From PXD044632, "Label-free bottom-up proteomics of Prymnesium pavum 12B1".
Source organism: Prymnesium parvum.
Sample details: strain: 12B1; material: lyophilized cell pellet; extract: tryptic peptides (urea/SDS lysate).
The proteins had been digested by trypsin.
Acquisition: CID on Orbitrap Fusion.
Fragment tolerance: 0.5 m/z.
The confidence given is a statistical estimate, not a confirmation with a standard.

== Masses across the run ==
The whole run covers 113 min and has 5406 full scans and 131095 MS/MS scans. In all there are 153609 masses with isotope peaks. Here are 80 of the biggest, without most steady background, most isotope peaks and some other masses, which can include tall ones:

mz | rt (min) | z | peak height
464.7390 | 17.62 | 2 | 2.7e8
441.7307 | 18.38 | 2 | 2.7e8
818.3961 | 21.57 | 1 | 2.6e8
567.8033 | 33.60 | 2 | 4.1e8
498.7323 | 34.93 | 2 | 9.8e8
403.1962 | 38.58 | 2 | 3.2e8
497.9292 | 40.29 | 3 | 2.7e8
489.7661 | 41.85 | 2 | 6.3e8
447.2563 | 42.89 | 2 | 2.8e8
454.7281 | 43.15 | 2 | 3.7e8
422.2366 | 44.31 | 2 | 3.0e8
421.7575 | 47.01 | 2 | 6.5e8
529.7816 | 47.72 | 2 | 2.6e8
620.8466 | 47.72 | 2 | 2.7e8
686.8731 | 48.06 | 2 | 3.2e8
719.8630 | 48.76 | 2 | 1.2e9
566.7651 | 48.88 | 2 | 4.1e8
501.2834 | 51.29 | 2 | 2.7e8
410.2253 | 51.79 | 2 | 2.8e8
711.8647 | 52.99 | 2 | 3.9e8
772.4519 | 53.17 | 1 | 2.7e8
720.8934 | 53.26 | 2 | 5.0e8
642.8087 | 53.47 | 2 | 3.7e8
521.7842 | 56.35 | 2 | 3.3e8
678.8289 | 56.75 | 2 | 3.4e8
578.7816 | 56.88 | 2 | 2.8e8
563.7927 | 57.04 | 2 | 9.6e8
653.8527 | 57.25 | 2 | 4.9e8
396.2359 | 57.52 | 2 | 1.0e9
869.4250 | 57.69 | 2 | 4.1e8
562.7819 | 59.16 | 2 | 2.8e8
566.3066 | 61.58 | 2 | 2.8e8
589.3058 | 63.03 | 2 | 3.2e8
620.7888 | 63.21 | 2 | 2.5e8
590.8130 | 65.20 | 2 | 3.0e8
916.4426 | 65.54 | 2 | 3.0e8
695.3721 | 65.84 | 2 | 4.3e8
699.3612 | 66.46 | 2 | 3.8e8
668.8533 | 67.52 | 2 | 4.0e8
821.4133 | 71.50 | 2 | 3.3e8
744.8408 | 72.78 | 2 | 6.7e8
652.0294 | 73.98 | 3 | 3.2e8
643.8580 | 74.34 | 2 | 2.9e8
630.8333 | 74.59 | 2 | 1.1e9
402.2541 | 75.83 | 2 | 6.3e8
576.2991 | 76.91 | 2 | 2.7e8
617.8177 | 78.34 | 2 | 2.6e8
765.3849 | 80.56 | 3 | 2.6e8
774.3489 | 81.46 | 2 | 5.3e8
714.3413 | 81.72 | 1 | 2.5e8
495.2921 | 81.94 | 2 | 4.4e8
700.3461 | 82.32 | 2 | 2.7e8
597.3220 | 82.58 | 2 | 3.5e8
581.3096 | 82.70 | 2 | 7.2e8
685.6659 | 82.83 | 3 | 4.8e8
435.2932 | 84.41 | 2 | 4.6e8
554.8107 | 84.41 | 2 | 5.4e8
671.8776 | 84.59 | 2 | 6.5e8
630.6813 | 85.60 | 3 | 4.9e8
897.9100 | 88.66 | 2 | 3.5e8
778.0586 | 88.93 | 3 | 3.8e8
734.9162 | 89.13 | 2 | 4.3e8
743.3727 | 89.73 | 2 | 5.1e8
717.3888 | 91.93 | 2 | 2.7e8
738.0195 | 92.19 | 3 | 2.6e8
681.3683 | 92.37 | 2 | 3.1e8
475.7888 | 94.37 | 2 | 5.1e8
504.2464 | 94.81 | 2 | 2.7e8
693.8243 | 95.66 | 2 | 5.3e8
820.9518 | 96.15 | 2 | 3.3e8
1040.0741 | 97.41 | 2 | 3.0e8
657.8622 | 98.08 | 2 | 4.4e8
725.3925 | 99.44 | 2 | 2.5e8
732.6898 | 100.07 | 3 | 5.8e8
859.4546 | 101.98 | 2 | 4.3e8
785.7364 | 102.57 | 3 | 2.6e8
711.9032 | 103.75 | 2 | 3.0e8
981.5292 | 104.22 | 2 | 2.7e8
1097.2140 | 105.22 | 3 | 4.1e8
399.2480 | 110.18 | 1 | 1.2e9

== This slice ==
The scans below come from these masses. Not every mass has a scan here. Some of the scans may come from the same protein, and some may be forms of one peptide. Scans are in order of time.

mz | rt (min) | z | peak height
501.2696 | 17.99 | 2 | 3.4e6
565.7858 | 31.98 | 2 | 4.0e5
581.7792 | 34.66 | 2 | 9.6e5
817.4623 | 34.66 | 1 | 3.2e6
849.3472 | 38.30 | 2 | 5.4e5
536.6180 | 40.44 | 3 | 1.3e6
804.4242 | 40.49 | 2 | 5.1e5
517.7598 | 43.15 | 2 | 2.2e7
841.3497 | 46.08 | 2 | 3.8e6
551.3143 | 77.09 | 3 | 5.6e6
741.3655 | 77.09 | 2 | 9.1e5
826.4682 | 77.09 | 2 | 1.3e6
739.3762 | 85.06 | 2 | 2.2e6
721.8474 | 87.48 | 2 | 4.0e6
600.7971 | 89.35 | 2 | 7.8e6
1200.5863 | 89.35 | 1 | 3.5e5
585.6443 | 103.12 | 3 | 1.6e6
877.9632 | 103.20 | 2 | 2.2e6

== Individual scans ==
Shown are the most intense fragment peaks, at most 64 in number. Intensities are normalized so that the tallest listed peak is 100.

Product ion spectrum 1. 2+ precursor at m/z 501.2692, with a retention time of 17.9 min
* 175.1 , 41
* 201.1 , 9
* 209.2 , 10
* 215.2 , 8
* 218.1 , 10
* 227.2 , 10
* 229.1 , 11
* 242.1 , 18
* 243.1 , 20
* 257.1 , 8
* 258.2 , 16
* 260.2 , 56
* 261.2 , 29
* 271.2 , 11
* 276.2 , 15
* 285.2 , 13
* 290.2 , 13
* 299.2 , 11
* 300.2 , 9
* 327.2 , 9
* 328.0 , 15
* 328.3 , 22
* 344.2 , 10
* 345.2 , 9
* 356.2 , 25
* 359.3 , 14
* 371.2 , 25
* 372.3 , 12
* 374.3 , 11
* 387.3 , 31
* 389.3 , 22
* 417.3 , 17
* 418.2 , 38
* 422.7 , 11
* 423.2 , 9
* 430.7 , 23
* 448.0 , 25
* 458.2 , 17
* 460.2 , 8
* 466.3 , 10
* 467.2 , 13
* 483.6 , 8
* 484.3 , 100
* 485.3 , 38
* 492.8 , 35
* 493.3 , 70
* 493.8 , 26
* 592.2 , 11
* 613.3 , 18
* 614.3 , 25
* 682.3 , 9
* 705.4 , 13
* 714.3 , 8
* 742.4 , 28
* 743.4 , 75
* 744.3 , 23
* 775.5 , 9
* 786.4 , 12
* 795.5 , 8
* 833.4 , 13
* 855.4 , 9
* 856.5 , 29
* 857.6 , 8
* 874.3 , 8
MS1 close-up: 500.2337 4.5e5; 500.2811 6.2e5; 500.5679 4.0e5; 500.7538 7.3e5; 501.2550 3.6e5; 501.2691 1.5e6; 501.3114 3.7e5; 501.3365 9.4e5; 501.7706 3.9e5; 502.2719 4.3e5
What each peak is:
258.2  b2
260.2  y2
614.3  b5
714.3  a6
742.4  b6
855.4  b7
856.5  y7-NH3
857.6  y7-NH3 M+1
Best hit: QERAEQIK
Estimated confidence: unlikely
Other possibilities: QRQEAELK [unlikely]
More than one peptide fits the precursor and some of the fragments.
Protein: Uncharacterized protein (AB1Y20_018614, A0AB34JSU1), if the peptide is right

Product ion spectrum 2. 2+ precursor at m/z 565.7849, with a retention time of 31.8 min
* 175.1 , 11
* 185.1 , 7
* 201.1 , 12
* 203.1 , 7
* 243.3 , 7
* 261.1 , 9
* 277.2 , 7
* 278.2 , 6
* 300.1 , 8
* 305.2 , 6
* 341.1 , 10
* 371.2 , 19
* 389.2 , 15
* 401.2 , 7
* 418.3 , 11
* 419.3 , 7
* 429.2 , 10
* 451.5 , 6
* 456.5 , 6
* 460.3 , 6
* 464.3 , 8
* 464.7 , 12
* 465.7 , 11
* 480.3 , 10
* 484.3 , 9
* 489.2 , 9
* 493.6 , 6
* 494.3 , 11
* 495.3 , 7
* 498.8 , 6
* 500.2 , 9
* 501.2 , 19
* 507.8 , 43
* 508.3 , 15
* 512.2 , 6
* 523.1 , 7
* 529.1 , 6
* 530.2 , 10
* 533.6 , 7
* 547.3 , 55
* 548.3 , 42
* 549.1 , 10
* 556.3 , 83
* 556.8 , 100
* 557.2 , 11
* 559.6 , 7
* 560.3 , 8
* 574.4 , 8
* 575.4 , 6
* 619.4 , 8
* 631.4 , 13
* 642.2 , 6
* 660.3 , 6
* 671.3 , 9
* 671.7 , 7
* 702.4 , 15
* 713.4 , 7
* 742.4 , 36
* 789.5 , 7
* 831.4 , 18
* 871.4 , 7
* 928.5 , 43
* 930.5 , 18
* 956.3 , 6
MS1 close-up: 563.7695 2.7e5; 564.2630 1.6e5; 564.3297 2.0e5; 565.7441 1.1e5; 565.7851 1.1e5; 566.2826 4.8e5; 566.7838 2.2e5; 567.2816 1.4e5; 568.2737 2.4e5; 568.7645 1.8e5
What each peak is:
201.1  b2
300.1  b3
418.3  y4
429.2  b4
489.2  y5
500.2  b5
530.2  y11++
556.8  prec-H2O++
560.3  y6
631.4  y7
702.4  y8
713.4  b8
831.4  y9
930.5  y10
Best hit: AEVEAAAAAEAK
Estimated confidence: confident
Protein: EF-hand domain-containing protein (AB1Y20_017084, A0AB34I8J4)

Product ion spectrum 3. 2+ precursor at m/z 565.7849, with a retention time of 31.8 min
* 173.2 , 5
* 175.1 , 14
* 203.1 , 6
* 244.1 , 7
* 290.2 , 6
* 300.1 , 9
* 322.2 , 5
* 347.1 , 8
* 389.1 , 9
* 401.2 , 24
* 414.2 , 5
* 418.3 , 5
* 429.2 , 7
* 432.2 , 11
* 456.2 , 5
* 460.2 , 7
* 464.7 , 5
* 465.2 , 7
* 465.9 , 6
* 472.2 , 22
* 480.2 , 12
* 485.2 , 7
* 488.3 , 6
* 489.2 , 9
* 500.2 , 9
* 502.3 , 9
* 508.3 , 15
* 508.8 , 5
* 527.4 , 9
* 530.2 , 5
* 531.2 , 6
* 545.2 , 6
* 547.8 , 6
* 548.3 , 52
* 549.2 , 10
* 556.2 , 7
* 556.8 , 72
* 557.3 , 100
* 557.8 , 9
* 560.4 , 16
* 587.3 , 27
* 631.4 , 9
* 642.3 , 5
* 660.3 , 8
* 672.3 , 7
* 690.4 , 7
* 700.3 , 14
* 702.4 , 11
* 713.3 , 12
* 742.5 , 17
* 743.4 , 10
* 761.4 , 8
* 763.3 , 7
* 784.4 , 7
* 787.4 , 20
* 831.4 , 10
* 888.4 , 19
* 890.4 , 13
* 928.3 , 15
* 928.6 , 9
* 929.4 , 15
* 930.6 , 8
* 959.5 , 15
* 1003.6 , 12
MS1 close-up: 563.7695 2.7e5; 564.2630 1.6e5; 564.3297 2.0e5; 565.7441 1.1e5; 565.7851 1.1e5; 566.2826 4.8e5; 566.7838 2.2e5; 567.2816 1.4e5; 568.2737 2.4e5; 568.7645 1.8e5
The same precursor as scan 2 and at about the same time. Recurring here: scan 2's b5, b8, y4, y5, y6, y7, y8 and y9.
What each peak is:
173.2  a2
300.1  b3
347.1  y3
401.2  a4 or y4-NH3
418.3  y4
429.2  b4
472.2  a5 or y5-NH3
489.2  y5
500.2  b5
556.8  prec-H2O++
560.4  y6
631.4  y7
642.3  b7
702.4  y8
713.3  b8
784.4  b9
831.4  y9
Best hit: AEVEAAAAAEAK
Estimated confidence: confident
Protein: EF-hand domain-containing protein (AB1Y20_017084, A0AB34I8J4)

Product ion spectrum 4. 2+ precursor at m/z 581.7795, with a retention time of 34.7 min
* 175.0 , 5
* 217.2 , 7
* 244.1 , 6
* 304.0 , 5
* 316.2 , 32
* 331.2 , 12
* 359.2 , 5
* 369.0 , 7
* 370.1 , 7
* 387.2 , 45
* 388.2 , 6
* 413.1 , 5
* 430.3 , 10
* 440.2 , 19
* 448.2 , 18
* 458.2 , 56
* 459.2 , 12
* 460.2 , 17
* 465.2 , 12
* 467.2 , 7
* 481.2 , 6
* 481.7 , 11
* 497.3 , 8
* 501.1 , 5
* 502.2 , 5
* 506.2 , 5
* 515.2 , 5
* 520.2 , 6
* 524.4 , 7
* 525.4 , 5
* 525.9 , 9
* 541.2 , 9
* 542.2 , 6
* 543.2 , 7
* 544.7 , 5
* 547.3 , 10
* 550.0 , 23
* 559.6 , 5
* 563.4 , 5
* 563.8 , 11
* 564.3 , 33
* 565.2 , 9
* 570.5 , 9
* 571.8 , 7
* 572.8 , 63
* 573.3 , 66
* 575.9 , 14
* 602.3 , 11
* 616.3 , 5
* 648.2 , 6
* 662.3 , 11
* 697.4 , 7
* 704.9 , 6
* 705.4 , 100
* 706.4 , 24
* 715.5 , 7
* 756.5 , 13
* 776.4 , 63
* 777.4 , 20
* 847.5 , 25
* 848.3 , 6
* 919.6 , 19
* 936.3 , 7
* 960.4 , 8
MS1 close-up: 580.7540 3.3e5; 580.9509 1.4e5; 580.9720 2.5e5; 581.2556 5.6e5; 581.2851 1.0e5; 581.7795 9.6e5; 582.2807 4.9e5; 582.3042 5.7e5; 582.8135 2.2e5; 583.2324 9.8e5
What each peak is:
175.0  a2
244.1  y2-H2O
316.2  b3
359.2  a4
387.2  b4
388.2  b4 M+1
430.3  a5
440.2  b5-H2O
448.2  y4
458.2  b5
459.2  b5 M+1
497.3  b6-H2O
515.2  b6
547.3  y5
572.8  prec-H2O++
616.3  b7
697.4  b8-H2O
705.4  y7
706.4  y7 M+1
715.5  b8
776.4  y8
777.4  y8 M+1
847.5  y9
848.3  y9 M+1
960.4  y10
Best hit: SDLAAGTVDADK
Estimated confidence: confident
Protein: ATP synthase subunit d, mitochondrial (AB1Y20_010103, A0AB34K7X9)

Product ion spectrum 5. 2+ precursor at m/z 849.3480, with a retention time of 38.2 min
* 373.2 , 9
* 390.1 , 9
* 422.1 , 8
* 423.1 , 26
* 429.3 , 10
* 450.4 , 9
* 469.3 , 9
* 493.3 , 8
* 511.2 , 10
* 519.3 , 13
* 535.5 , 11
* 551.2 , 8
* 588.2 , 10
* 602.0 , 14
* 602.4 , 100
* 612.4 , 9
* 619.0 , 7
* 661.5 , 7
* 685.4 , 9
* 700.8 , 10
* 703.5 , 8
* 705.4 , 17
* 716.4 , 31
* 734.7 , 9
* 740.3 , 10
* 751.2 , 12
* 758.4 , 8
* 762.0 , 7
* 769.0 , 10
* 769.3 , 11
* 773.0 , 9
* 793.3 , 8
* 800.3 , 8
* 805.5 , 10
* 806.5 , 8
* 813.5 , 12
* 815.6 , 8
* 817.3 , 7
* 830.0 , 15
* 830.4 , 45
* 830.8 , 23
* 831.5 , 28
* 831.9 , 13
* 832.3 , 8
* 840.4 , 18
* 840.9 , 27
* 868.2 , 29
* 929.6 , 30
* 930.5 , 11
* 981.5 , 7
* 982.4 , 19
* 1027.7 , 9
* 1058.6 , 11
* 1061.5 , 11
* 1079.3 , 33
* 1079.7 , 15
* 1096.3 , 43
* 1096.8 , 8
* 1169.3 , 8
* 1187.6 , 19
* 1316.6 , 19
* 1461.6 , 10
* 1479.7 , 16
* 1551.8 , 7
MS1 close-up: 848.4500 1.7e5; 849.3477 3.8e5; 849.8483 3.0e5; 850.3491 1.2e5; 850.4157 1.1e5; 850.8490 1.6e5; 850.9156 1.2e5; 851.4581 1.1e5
What each peak is:
373.2  y3-NH3
390.1  y3
493.3  b4-H2O
511.2  b4
602.4  y5
716.4  y6
740.3  y12++
751.2  b6-H2O
769.3  b6
830.4  y7
840.4  prec-H2O++
868.2  b7
929.6  y8
930.5  y8 M+1
982.4  b8
1058.6  y9
1079.3  b9-NH3
1096.3  b9
1187.6  y10
1316.6  y11
1461.6  y12-H2O
1479.7  y12
1551.8  b13
Best hit: AM(ox)YEEEVNNPDNEK
Estimated confidence: confident
Protein: ATP synthase subunit d, mitochondrial (AB1Y20_010103, A0AB34K7X9)

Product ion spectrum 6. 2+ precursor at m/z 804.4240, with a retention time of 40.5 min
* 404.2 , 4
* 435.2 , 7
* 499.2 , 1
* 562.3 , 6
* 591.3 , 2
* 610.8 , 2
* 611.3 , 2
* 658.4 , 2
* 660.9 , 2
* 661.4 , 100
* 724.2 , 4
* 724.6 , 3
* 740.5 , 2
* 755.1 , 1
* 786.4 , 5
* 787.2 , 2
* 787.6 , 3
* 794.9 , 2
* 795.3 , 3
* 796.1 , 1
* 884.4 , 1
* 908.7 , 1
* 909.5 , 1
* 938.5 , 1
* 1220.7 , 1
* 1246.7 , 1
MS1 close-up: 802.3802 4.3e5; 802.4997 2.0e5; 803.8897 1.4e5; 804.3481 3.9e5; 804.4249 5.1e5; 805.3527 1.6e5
What each peak is:
499.2  y4
724.2  y6
795.3  prec-H2O++
1246.7  b12
Best hit: LGLSGNQTLPQHSQK
Estimated confidence: probable
Protein: MAGE domain-containing protein (AB1Y20_006420, A0AB34J4Q7)

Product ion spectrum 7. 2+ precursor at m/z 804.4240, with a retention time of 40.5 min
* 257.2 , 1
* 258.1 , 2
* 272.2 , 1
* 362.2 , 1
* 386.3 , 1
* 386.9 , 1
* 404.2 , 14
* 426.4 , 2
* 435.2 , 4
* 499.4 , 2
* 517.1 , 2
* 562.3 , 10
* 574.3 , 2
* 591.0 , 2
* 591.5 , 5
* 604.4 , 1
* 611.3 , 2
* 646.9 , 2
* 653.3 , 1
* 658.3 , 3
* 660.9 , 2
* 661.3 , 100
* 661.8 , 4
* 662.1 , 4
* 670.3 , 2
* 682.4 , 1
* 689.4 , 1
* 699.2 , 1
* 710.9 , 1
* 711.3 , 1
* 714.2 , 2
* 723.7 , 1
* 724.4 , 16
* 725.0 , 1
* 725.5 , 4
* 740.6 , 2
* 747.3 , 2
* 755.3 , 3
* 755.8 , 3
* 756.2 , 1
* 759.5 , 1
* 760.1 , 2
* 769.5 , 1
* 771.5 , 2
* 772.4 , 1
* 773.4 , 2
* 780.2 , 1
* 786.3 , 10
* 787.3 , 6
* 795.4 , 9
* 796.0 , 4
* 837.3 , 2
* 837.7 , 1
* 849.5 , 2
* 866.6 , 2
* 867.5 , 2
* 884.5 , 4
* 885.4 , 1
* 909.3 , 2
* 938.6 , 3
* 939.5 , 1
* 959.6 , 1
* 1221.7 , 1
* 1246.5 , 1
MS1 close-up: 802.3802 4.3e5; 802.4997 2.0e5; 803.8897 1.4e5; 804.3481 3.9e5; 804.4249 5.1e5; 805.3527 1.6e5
What each peak is:
499.4  y4
591.0  y10++
724.4  y6
795.4  prec-H2O++
884.5  b9
885.4  b9 M+1
938.6  y8
939.5  y8 M+1
Best hit: LGLSGNQTLPQHSQK
Estimated confidence: probable
Protein: MAGE domain-containing protein (AB1Y20_006420, A0AB34J4Q7)

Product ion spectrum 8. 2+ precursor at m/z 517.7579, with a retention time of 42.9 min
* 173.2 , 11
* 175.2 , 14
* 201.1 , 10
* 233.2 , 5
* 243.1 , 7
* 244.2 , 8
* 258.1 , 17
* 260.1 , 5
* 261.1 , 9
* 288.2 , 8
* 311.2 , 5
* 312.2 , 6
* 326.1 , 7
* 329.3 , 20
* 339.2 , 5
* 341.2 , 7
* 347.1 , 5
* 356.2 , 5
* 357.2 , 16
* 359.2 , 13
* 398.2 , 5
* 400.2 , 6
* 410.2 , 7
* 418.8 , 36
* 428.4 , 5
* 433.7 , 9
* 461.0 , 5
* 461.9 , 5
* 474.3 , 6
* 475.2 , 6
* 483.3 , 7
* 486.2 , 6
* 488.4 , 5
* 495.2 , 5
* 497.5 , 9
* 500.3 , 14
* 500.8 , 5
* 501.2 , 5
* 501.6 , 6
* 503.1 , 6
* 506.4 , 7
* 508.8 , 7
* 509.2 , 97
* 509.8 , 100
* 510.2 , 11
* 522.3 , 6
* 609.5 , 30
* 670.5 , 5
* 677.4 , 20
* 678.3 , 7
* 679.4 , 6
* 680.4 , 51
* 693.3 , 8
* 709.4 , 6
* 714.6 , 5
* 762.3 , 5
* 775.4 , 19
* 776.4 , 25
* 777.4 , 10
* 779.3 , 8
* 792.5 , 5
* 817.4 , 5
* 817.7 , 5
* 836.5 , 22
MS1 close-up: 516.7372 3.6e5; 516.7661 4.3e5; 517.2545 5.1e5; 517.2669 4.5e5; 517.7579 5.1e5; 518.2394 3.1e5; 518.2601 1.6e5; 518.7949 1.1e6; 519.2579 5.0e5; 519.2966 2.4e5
What each peak is: none
Best hit: unknown

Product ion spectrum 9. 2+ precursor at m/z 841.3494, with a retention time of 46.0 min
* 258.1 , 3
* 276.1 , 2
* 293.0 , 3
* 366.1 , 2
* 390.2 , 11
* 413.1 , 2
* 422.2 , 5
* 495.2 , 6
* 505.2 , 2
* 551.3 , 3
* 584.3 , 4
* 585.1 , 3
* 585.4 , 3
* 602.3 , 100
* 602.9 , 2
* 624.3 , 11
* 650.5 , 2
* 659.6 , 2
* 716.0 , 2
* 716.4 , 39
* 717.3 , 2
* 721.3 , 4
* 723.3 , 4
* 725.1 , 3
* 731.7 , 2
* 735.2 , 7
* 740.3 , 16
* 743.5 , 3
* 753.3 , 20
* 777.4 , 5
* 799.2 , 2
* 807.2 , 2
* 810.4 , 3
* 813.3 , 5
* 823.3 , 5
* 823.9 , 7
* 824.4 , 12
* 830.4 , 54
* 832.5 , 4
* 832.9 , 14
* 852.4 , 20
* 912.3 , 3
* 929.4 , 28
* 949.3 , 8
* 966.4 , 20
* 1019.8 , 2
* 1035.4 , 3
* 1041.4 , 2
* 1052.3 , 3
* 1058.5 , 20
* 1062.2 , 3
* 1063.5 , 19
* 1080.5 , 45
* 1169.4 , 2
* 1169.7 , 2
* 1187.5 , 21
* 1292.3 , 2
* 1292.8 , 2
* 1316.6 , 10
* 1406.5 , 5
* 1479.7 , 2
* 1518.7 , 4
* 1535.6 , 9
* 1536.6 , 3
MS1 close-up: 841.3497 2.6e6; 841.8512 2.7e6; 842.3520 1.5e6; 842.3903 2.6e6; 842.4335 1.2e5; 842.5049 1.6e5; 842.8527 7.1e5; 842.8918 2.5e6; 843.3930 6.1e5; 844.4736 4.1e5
Compared with scan 5, the neutral mass is about 16.00 Da lighter. Recurring here: scan 5's y6, y7, y8, y9, y10, y11, y12 and y12++. Moved by the same mass: that scan's b4 to 495.2, b6 to 753.3, b7 to 852.4, b8 to 966.4, b9 to 1080.5.
What each peak is:
258.1  y2-H2O
276.1  y2
366.1  b3
390.2  y3
495.2  b4
505.2  y4
584.3  y5-H2O
602.3  y5
624.3  b5
716.4  y6
717.3  y6 M+1
735.2  b6-H2O
740.3  y12++
753.3  b6
813.3  y7-NH3
824.4  a7
830.4  y7
832.5  prec-H2O++
852.4  b7
929.4  y8
949.3  b8-NH3
966.4  b8
1058.5  y9
1063.5  b9-NH3
1080.5  b9
1187.5  y10
1316.6  y11
1406.5  b12
1479.7  y12
1518.7  b13-NH3
1535.6  b13
1536.6  b13 M+1
Best hit: AMYEEEVNNPDNEK
Estimated confidence: confident
Protein: ATP synthase subunit d, mitochondrial (AB1Y20_010103, A0AB34K7X9)

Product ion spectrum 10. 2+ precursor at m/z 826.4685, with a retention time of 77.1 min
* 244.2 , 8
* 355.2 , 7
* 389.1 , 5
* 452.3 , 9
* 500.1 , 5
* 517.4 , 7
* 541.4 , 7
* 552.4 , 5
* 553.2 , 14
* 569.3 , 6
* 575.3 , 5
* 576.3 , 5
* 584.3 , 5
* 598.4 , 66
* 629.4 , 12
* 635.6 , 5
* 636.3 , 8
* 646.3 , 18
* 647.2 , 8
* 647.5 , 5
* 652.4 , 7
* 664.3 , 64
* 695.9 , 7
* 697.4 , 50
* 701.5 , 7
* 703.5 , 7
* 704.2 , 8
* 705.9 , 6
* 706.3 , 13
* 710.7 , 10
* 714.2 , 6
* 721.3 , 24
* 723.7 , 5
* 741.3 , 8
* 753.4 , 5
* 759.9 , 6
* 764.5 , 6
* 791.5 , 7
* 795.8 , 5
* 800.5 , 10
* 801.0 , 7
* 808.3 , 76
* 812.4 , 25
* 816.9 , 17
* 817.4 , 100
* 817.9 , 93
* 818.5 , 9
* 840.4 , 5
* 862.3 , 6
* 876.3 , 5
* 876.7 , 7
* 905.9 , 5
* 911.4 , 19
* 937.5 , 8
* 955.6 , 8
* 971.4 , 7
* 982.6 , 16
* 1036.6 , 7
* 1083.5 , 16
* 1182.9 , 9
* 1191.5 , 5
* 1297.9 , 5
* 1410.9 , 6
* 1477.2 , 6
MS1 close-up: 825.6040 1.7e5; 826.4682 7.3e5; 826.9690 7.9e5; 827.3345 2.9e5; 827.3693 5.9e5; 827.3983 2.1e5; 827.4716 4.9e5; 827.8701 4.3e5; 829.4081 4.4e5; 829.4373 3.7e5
What each peak is:
244.2  y2
355.2  b3
452.3  b4-H2O
541.4  a5
552.4  b5-NH3
569.3  b5
598.4  y5
652.4  b6-H2O
697.4  y6
706.3  y13++
741.3  b7
812.4  y7
817.4  prec-H2O++
840.4  b8
911.4  y8
937.5  b9-H2O
955.6  b9
982.6  y9
1036.6  b10-H2O
1083.5  y10
1182.9  y11
1297.9  y12
1410.9  y13
Best hit: QLLDVTAVDVPTRPK
Estimated confidence: confident
Protein: NADH:ubiquinone oxidoreductase 30kDa subunit domain-containing protein (AB1Y20_001907, A0AB34J8U6)

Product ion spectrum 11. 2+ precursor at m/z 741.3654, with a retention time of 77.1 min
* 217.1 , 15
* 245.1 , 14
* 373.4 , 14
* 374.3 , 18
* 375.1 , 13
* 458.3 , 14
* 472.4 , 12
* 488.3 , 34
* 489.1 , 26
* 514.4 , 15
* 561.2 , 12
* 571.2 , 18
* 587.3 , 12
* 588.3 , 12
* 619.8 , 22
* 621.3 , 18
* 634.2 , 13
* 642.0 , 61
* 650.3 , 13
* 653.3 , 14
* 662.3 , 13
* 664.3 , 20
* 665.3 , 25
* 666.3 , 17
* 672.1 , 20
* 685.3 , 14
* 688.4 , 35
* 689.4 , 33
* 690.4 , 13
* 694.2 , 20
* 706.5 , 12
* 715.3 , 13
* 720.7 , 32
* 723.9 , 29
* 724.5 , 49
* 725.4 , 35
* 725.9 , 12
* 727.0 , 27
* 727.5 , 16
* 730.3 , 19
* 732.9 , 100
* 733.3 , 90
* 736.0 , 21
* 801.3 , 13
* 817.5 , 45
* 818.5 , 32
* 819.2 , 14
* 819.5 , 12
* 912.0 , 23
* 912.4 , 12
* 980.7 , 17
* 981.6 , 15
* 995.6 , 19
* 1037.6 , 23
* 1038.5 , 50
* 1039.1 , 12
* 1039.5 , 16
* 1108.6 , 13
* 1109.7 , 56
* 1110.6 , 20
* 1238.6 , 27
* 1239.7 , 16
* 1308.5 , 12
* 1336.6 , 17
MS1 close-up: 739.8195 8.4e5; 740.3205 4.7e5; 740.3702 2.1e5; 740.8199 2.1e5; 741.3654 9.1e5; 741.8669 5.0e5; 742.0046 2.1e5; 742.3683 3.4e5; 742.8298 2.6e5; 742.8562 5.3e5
What each peak is:
217.1  a2
245.1  b2
373.4  y3
374.3  b3
488.3  y4
587.3  y5
665.3  b6
688.4  y6
732.9  prec-H2O++
733.3  prec-NH3++
817.5  y7
980.7  y8
1037.6  y9
1108.6  y10
1109.7  b10
1110.6  b10 M+1
Best hit: LMEAGYETVDVVR
Estimated confidence: confident
Protein: Rhodanese domain-containing protein (AB1Y20_006729, A0AB34IZP0)

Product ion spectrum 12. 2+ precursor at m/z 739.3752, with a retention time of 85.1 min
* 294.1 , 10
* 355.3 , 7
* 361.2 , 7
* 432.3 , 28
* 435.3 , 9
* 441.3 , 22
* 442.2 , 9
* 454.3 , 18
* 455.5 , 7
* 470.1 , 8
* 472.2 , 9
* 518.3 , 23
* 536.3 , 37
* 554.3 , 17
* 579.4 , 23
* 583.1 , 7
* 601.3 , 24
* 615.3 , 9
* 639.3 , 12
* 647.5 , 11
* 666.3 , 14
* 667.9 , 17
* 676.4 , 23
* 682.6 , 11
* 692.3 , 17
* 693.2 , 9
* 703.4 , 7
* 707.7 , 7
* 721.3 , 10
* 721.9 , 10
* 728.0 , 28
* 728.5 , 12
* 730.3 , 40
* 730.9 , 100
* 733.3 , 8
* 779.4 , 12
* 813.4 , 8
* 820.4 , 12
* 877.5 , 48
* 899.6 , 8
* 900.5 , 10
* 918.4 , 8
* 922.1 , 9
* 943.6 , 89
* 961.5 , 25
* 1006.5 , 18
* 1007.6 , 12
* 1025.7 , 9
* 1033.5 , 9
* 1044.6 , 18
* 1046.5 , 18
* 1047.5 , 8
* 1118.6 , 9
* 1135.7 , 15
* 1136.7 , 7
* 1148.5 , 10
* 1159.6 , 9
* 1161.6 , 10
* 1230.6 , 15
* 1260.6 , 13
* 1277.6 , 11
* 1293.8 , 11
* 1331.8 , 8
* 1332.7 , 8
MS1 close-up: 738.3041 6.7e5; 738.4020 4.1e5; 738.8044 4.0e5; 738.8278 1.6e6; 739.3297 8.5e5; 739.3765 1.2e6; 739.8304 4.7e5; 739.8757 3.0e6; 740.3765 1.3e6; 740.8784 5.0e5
What each peak is:
432.3  y4
454.3  b5-H2O
472.2  b5
579.4  y5
583.1  b6-H2O
601.3  b6
647.5  y12++
692.3  y6
693.2  y6 M+1
730.3  prec-H2O++
820.4  y7
877.5  y8
899.6  b9
1006.5  y9
1007.6  y9 M+1
1046.5  b10
1047.5  b10 M+1
1135.7  y10
1136.7  y10 M+1
1161.6  b11
1260.6  b12
1293.8  y12
Best hit: ALSAEEGQLFDVAK
Estimated confidence: confident
Protein: Uncharacterized protein (AB1Y20_008953, A0AB34K3N9)

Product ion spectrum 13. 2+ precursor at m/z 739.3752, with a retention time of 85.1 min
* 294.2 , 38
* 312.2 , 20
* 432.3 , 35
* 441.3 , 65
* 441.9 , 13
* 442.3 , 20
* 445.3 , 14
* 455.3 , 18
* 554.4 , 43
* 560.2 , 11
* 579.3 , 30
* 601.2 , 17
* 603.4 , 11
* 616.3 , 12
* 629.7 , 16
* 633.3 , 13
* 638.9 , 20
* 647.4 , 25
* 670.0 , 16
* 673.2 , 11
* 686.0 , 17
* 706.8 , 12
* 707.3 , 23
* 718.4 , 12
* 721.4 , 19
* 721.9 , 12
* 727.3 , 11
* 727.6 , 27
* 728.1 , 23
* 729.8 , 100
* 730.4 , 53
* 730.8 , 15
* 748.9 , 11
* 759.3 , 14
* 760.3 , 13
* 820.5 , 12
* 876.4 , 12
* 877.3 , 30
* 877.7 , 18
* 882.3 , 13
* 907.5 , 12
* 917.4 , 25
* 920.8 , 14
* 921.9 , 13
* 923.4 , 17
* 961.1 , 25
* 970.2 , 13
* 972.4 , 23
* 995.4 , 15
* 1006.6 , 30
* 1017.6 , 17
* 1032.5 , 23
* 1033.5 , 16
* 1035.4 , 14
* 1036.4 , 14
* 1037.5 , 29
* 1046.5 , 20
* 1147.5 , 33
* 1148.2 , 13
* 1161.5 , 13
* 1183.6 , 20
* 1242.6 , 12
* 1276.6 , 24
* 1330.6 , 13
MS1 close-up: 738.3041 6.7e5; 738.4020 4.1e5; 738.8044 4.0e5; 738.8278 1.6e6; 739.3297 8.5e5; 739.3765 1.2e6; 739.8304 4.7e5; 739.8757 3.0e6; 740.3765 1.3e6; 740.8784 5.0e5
Same precursor as scan 12 and at about the same time. Shared peaks include scan 12's b10, b11, y4, y5, y7, y8, y9 and y12++.
What each peak is:
432.3  y4
579.3  y5
601.2  b6
647.4  y12++
730.4  prec-H2O++
820.5  y7
877.3  y8
1006.6  y9
1046.5  b10
1161.5  b11
1242.6  b12-H2O
1276.6  y12-NH3
Best hit: ALSAEEGQLFDVAK
Estimated confidence: confident
Protein: Uncharacterized protein (AB1Y20_008953, A0AB34K3N9)

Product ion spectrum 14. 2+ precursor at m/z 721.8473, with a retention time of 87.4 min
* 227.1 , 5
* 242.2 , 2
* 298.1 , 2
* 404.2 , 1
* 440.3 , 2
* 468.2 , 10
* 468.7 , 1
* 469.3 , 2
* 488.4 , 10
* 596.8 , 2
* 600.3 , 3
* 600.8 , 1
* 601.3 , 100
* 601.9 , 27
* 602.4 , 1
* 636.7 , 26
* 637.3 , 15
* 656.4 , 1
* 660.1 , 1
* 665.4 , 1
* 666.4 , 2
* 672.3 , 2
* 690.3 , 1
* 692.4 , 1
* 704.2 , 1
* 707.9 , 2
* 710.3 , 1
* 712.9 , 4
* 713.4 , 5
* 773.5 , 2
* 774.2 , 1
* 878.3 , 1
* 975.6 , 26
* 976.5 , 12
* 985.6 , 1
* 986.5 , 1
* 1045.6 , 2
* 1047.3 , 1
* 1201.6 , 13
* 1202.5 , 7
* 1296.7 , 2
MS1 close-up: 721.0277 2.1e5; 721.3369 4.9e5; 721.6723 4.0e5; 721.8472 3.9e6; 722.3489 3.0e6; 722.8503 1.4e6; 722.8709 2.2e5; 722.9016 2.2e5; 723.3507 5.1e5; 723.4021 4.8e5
What each peak is:
242.2  b3
440.3  a5
468.2  b5
488.4  y8++
601.3  y10++
636.7  y11++
666.4  y5
712.9  prec-H2O++
975.6  y8
976.5  y8 M+1
1201.6  y10
1202.5  y10 M+1
Best hit: VAAPEPPDFDAWK
Estimated confidence: confident
Protein: ATP synthase subunit d, mitochondrial (AB1Y20_010103, A0AB34K7X9)

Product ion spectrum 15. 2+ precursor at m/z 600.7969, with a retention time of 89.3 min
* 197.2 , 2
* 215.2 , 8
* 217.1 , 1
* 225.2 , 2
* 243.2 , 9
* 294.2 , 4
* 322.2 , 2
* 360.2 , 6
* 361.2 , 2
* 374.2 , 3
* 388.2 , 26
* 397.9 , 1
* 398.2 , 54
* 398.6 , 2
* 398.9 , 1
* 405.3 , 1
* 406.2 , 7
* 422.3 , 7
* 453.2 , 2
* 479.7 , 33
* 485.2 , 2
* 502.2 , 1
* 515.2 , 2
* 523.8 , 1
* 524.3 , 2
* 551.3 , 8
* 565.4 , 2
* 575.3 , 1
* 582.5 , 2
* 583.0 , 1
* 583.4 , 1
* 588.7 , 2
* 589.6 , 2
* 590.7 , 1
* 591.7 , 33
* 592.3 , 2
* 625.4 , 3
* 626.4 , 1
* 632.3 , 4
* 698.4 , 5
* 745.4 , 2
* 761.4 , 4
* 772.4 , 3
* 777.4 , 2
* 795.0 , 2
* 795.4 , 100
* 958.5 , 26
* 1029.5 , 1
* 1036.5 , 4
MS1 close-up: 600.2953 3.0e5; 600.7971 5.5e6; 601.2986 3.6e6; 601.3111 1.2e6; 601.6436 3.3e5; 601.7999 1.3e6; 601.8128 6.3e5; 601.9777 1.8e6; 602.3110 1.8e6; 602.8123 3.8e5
What each peak is:
215.2  a2
243.2  b2
294.2  y2
388.2  b3-H2O
398.2  y6++
406.2  b3
422.3  y3
479.7  y7++
485.2  b4-H2O
551.3  y4
591.7  prec-H2O++
632.3  b5-H2O
698.4  y5
761.4  b6-H2O
795.4  y6
958.5  y7
1036.5  b8-H2O
Best hit: EIYPFEQFK
Estimated confidence: confident
Protein: ATP synthase subunit d, mitochondrial (AB1Y20_010103, A0AB34K7X9)

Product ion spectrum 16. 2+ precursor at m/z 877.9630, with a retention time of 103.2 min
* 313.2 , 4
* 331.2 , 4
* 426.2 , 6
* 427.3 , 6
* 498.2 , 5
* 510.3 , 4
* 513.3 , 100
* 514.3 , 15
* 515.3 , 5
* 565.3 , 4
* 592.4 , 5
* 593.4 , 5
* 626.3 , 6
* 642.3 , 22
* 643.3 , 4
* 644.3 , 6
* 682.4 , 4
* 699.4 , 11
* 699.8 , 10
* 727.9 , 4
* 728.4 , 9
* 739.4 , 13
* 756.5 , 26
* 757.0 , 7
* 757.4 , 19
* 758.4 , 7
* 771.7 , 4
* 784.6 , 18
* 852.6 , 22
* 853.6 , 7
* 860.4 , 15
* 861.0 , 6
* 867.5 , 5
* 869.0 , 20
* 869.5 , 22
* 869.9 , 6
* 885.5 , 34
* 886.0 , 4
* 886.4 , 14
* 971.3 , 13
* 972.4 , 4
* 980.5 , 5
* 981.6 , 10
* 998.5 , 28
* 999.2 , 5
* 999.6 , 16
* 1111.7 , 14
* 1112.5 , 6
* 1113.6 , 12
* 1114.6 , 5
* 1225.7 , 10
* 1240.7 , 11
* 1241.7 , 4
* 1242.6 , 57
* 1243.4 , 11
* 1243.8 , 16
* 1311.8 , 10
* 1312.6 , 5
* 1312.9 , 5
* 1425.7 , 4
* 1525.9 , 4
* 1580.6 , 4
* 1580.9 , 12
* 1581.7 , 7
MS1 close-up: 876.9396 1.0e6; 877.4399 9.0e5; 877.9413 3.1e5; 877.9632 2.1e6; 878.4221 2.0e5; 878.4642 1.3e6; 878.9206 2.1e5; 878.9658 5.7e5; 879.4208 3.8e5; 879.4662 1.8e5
What each peak is:
313.2  b3-H2O
331.2  b3
426.2  b4-H2O
498.2  b5-NH3
513.3  y4
514.3  y4 M+1
626.3  b6-H2O
642.3  y5
643.3  y5 M+1
644.3  b6
739.4  b7-H2O or y6-NH3
756.5  y6
757.4  b7
758.4  b7 M+1
852.6  b8-H2O
867.5  y7-H2O
869.0  prec-H2O++
885.5  y7
980.5  y8-H2O
981.6  b9-H2O or y8-NH3
998.5  y8
999.6  b9
1111.7  y9
1112.5  y9 M+1
1113.6  b10
1114.6  b10 M+1
1225.7  b11-NH3
1240.7  y10
1241.7  y10 M+1
1242.6  b11
1243.4  b11 M+1
1311.8  y11
1312.6  y11 M+1
1525.9  y13
1580.9  b14
Best hit: TQTIAEILENEPQLR
Estimated confidence: confident
Protein: ATP synthase subunit d, mitochondrial (AB1Y20_010103, A0AB34K7X9)

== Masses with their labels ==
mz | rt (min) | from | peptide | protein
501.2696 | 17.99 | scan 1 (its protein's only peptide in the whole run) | QERAEQIK (only a guess) | Uncharacterized protein (A0AB34JSU1), if the peptide is right (rests on one peptide)
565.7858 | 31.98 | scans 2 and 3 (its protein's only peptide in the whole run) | AEVEAAAAAEAK | EF-hand domain-containing protein (A0AB34I8J4) (rests on one peptide)
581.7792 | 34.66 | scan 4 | SDLAAGTVDADK | ATP synthase subunit d, mitochondrial (A0AB34K7X9)
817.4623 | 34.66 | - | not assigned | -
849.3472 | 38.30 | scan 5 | AM(ox)YEEEVNNPDNEK | ATP synthase subunit d, mitochondrial (A0AB34K7X9)
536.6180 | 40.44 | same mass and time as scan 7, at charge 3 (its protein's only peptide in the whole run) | LGLSGNQTLPQHSQK | MAGE domain-containing protein (A0AB34J4Q7) (rests on one peptide)
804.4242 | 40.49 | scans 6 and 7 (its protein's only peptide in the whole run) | LGLSGNQTLPQHSQK | MAGE domain-containing protein (A0AB34J4Q7) (rests on one peptide)
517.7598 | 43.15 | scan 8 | not assigned | -
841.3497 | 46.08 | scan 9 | AMYEEEVNNPDNEK | ATP synthase subunit d, mitochondrial (A0AB34K7X9)
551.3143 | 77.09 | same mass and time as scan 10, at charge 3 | QLLDVTAVDVPTRPK | NADH:ubiquinone oxidoreductase 30kDa subunit domain-containing protein (A0AB34J8U6)
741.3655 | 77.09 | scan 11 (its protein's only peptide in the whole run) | LMEAGYETVDVVR | Rhodanese domain-containing protein (A0AB34IZP0) (rests on one peptide)
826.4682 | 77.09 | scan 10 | QLLDVTAVDVPTRPK | NADH:ubiquinone oxidoreductase 30kDa subunit domain-containing protein (A0AB34J8U6)
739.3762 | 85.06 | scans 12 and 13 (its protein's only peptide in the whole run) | ALSAEEGQLFDVAK | Uncharacterized protein (A0AB34K3N9) (rests on one peptide)
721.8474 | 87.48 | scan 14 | VAAPEPPDFDAWK | ATP synthase subunit d, mitochondrial (A0AB34K7X9)
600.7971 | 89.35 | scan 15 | EIYPFEQFK | ATP synthase subunit d, mitochondrial (A0AB34K7X9)
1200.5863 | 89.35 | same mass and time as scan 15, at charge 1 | EIYPFEQFK | ATP synthase subunit d, mitochondrial (A0AB34K7X9)
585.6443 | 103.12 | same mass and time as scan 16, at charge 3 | TQTIAEILENEPQLR | ATP synthase subunit d, mitochondrial (A0AB34K7X9)
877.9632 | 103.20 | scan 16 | TQTIAEILENEPQLR | ATP synthase subunit d, mitochondrial (A0AB34K7X9)

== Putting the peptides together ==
- Scans 4, 5, 9, 14, 15 and 16: 5 peptides of ATP synthase subunit d, mitochondrial (AB1Y20_010103, A0AB34K7X9). These scans cover residues 45-65, 93-105, 119-132 and 189-203 of its 217 residues.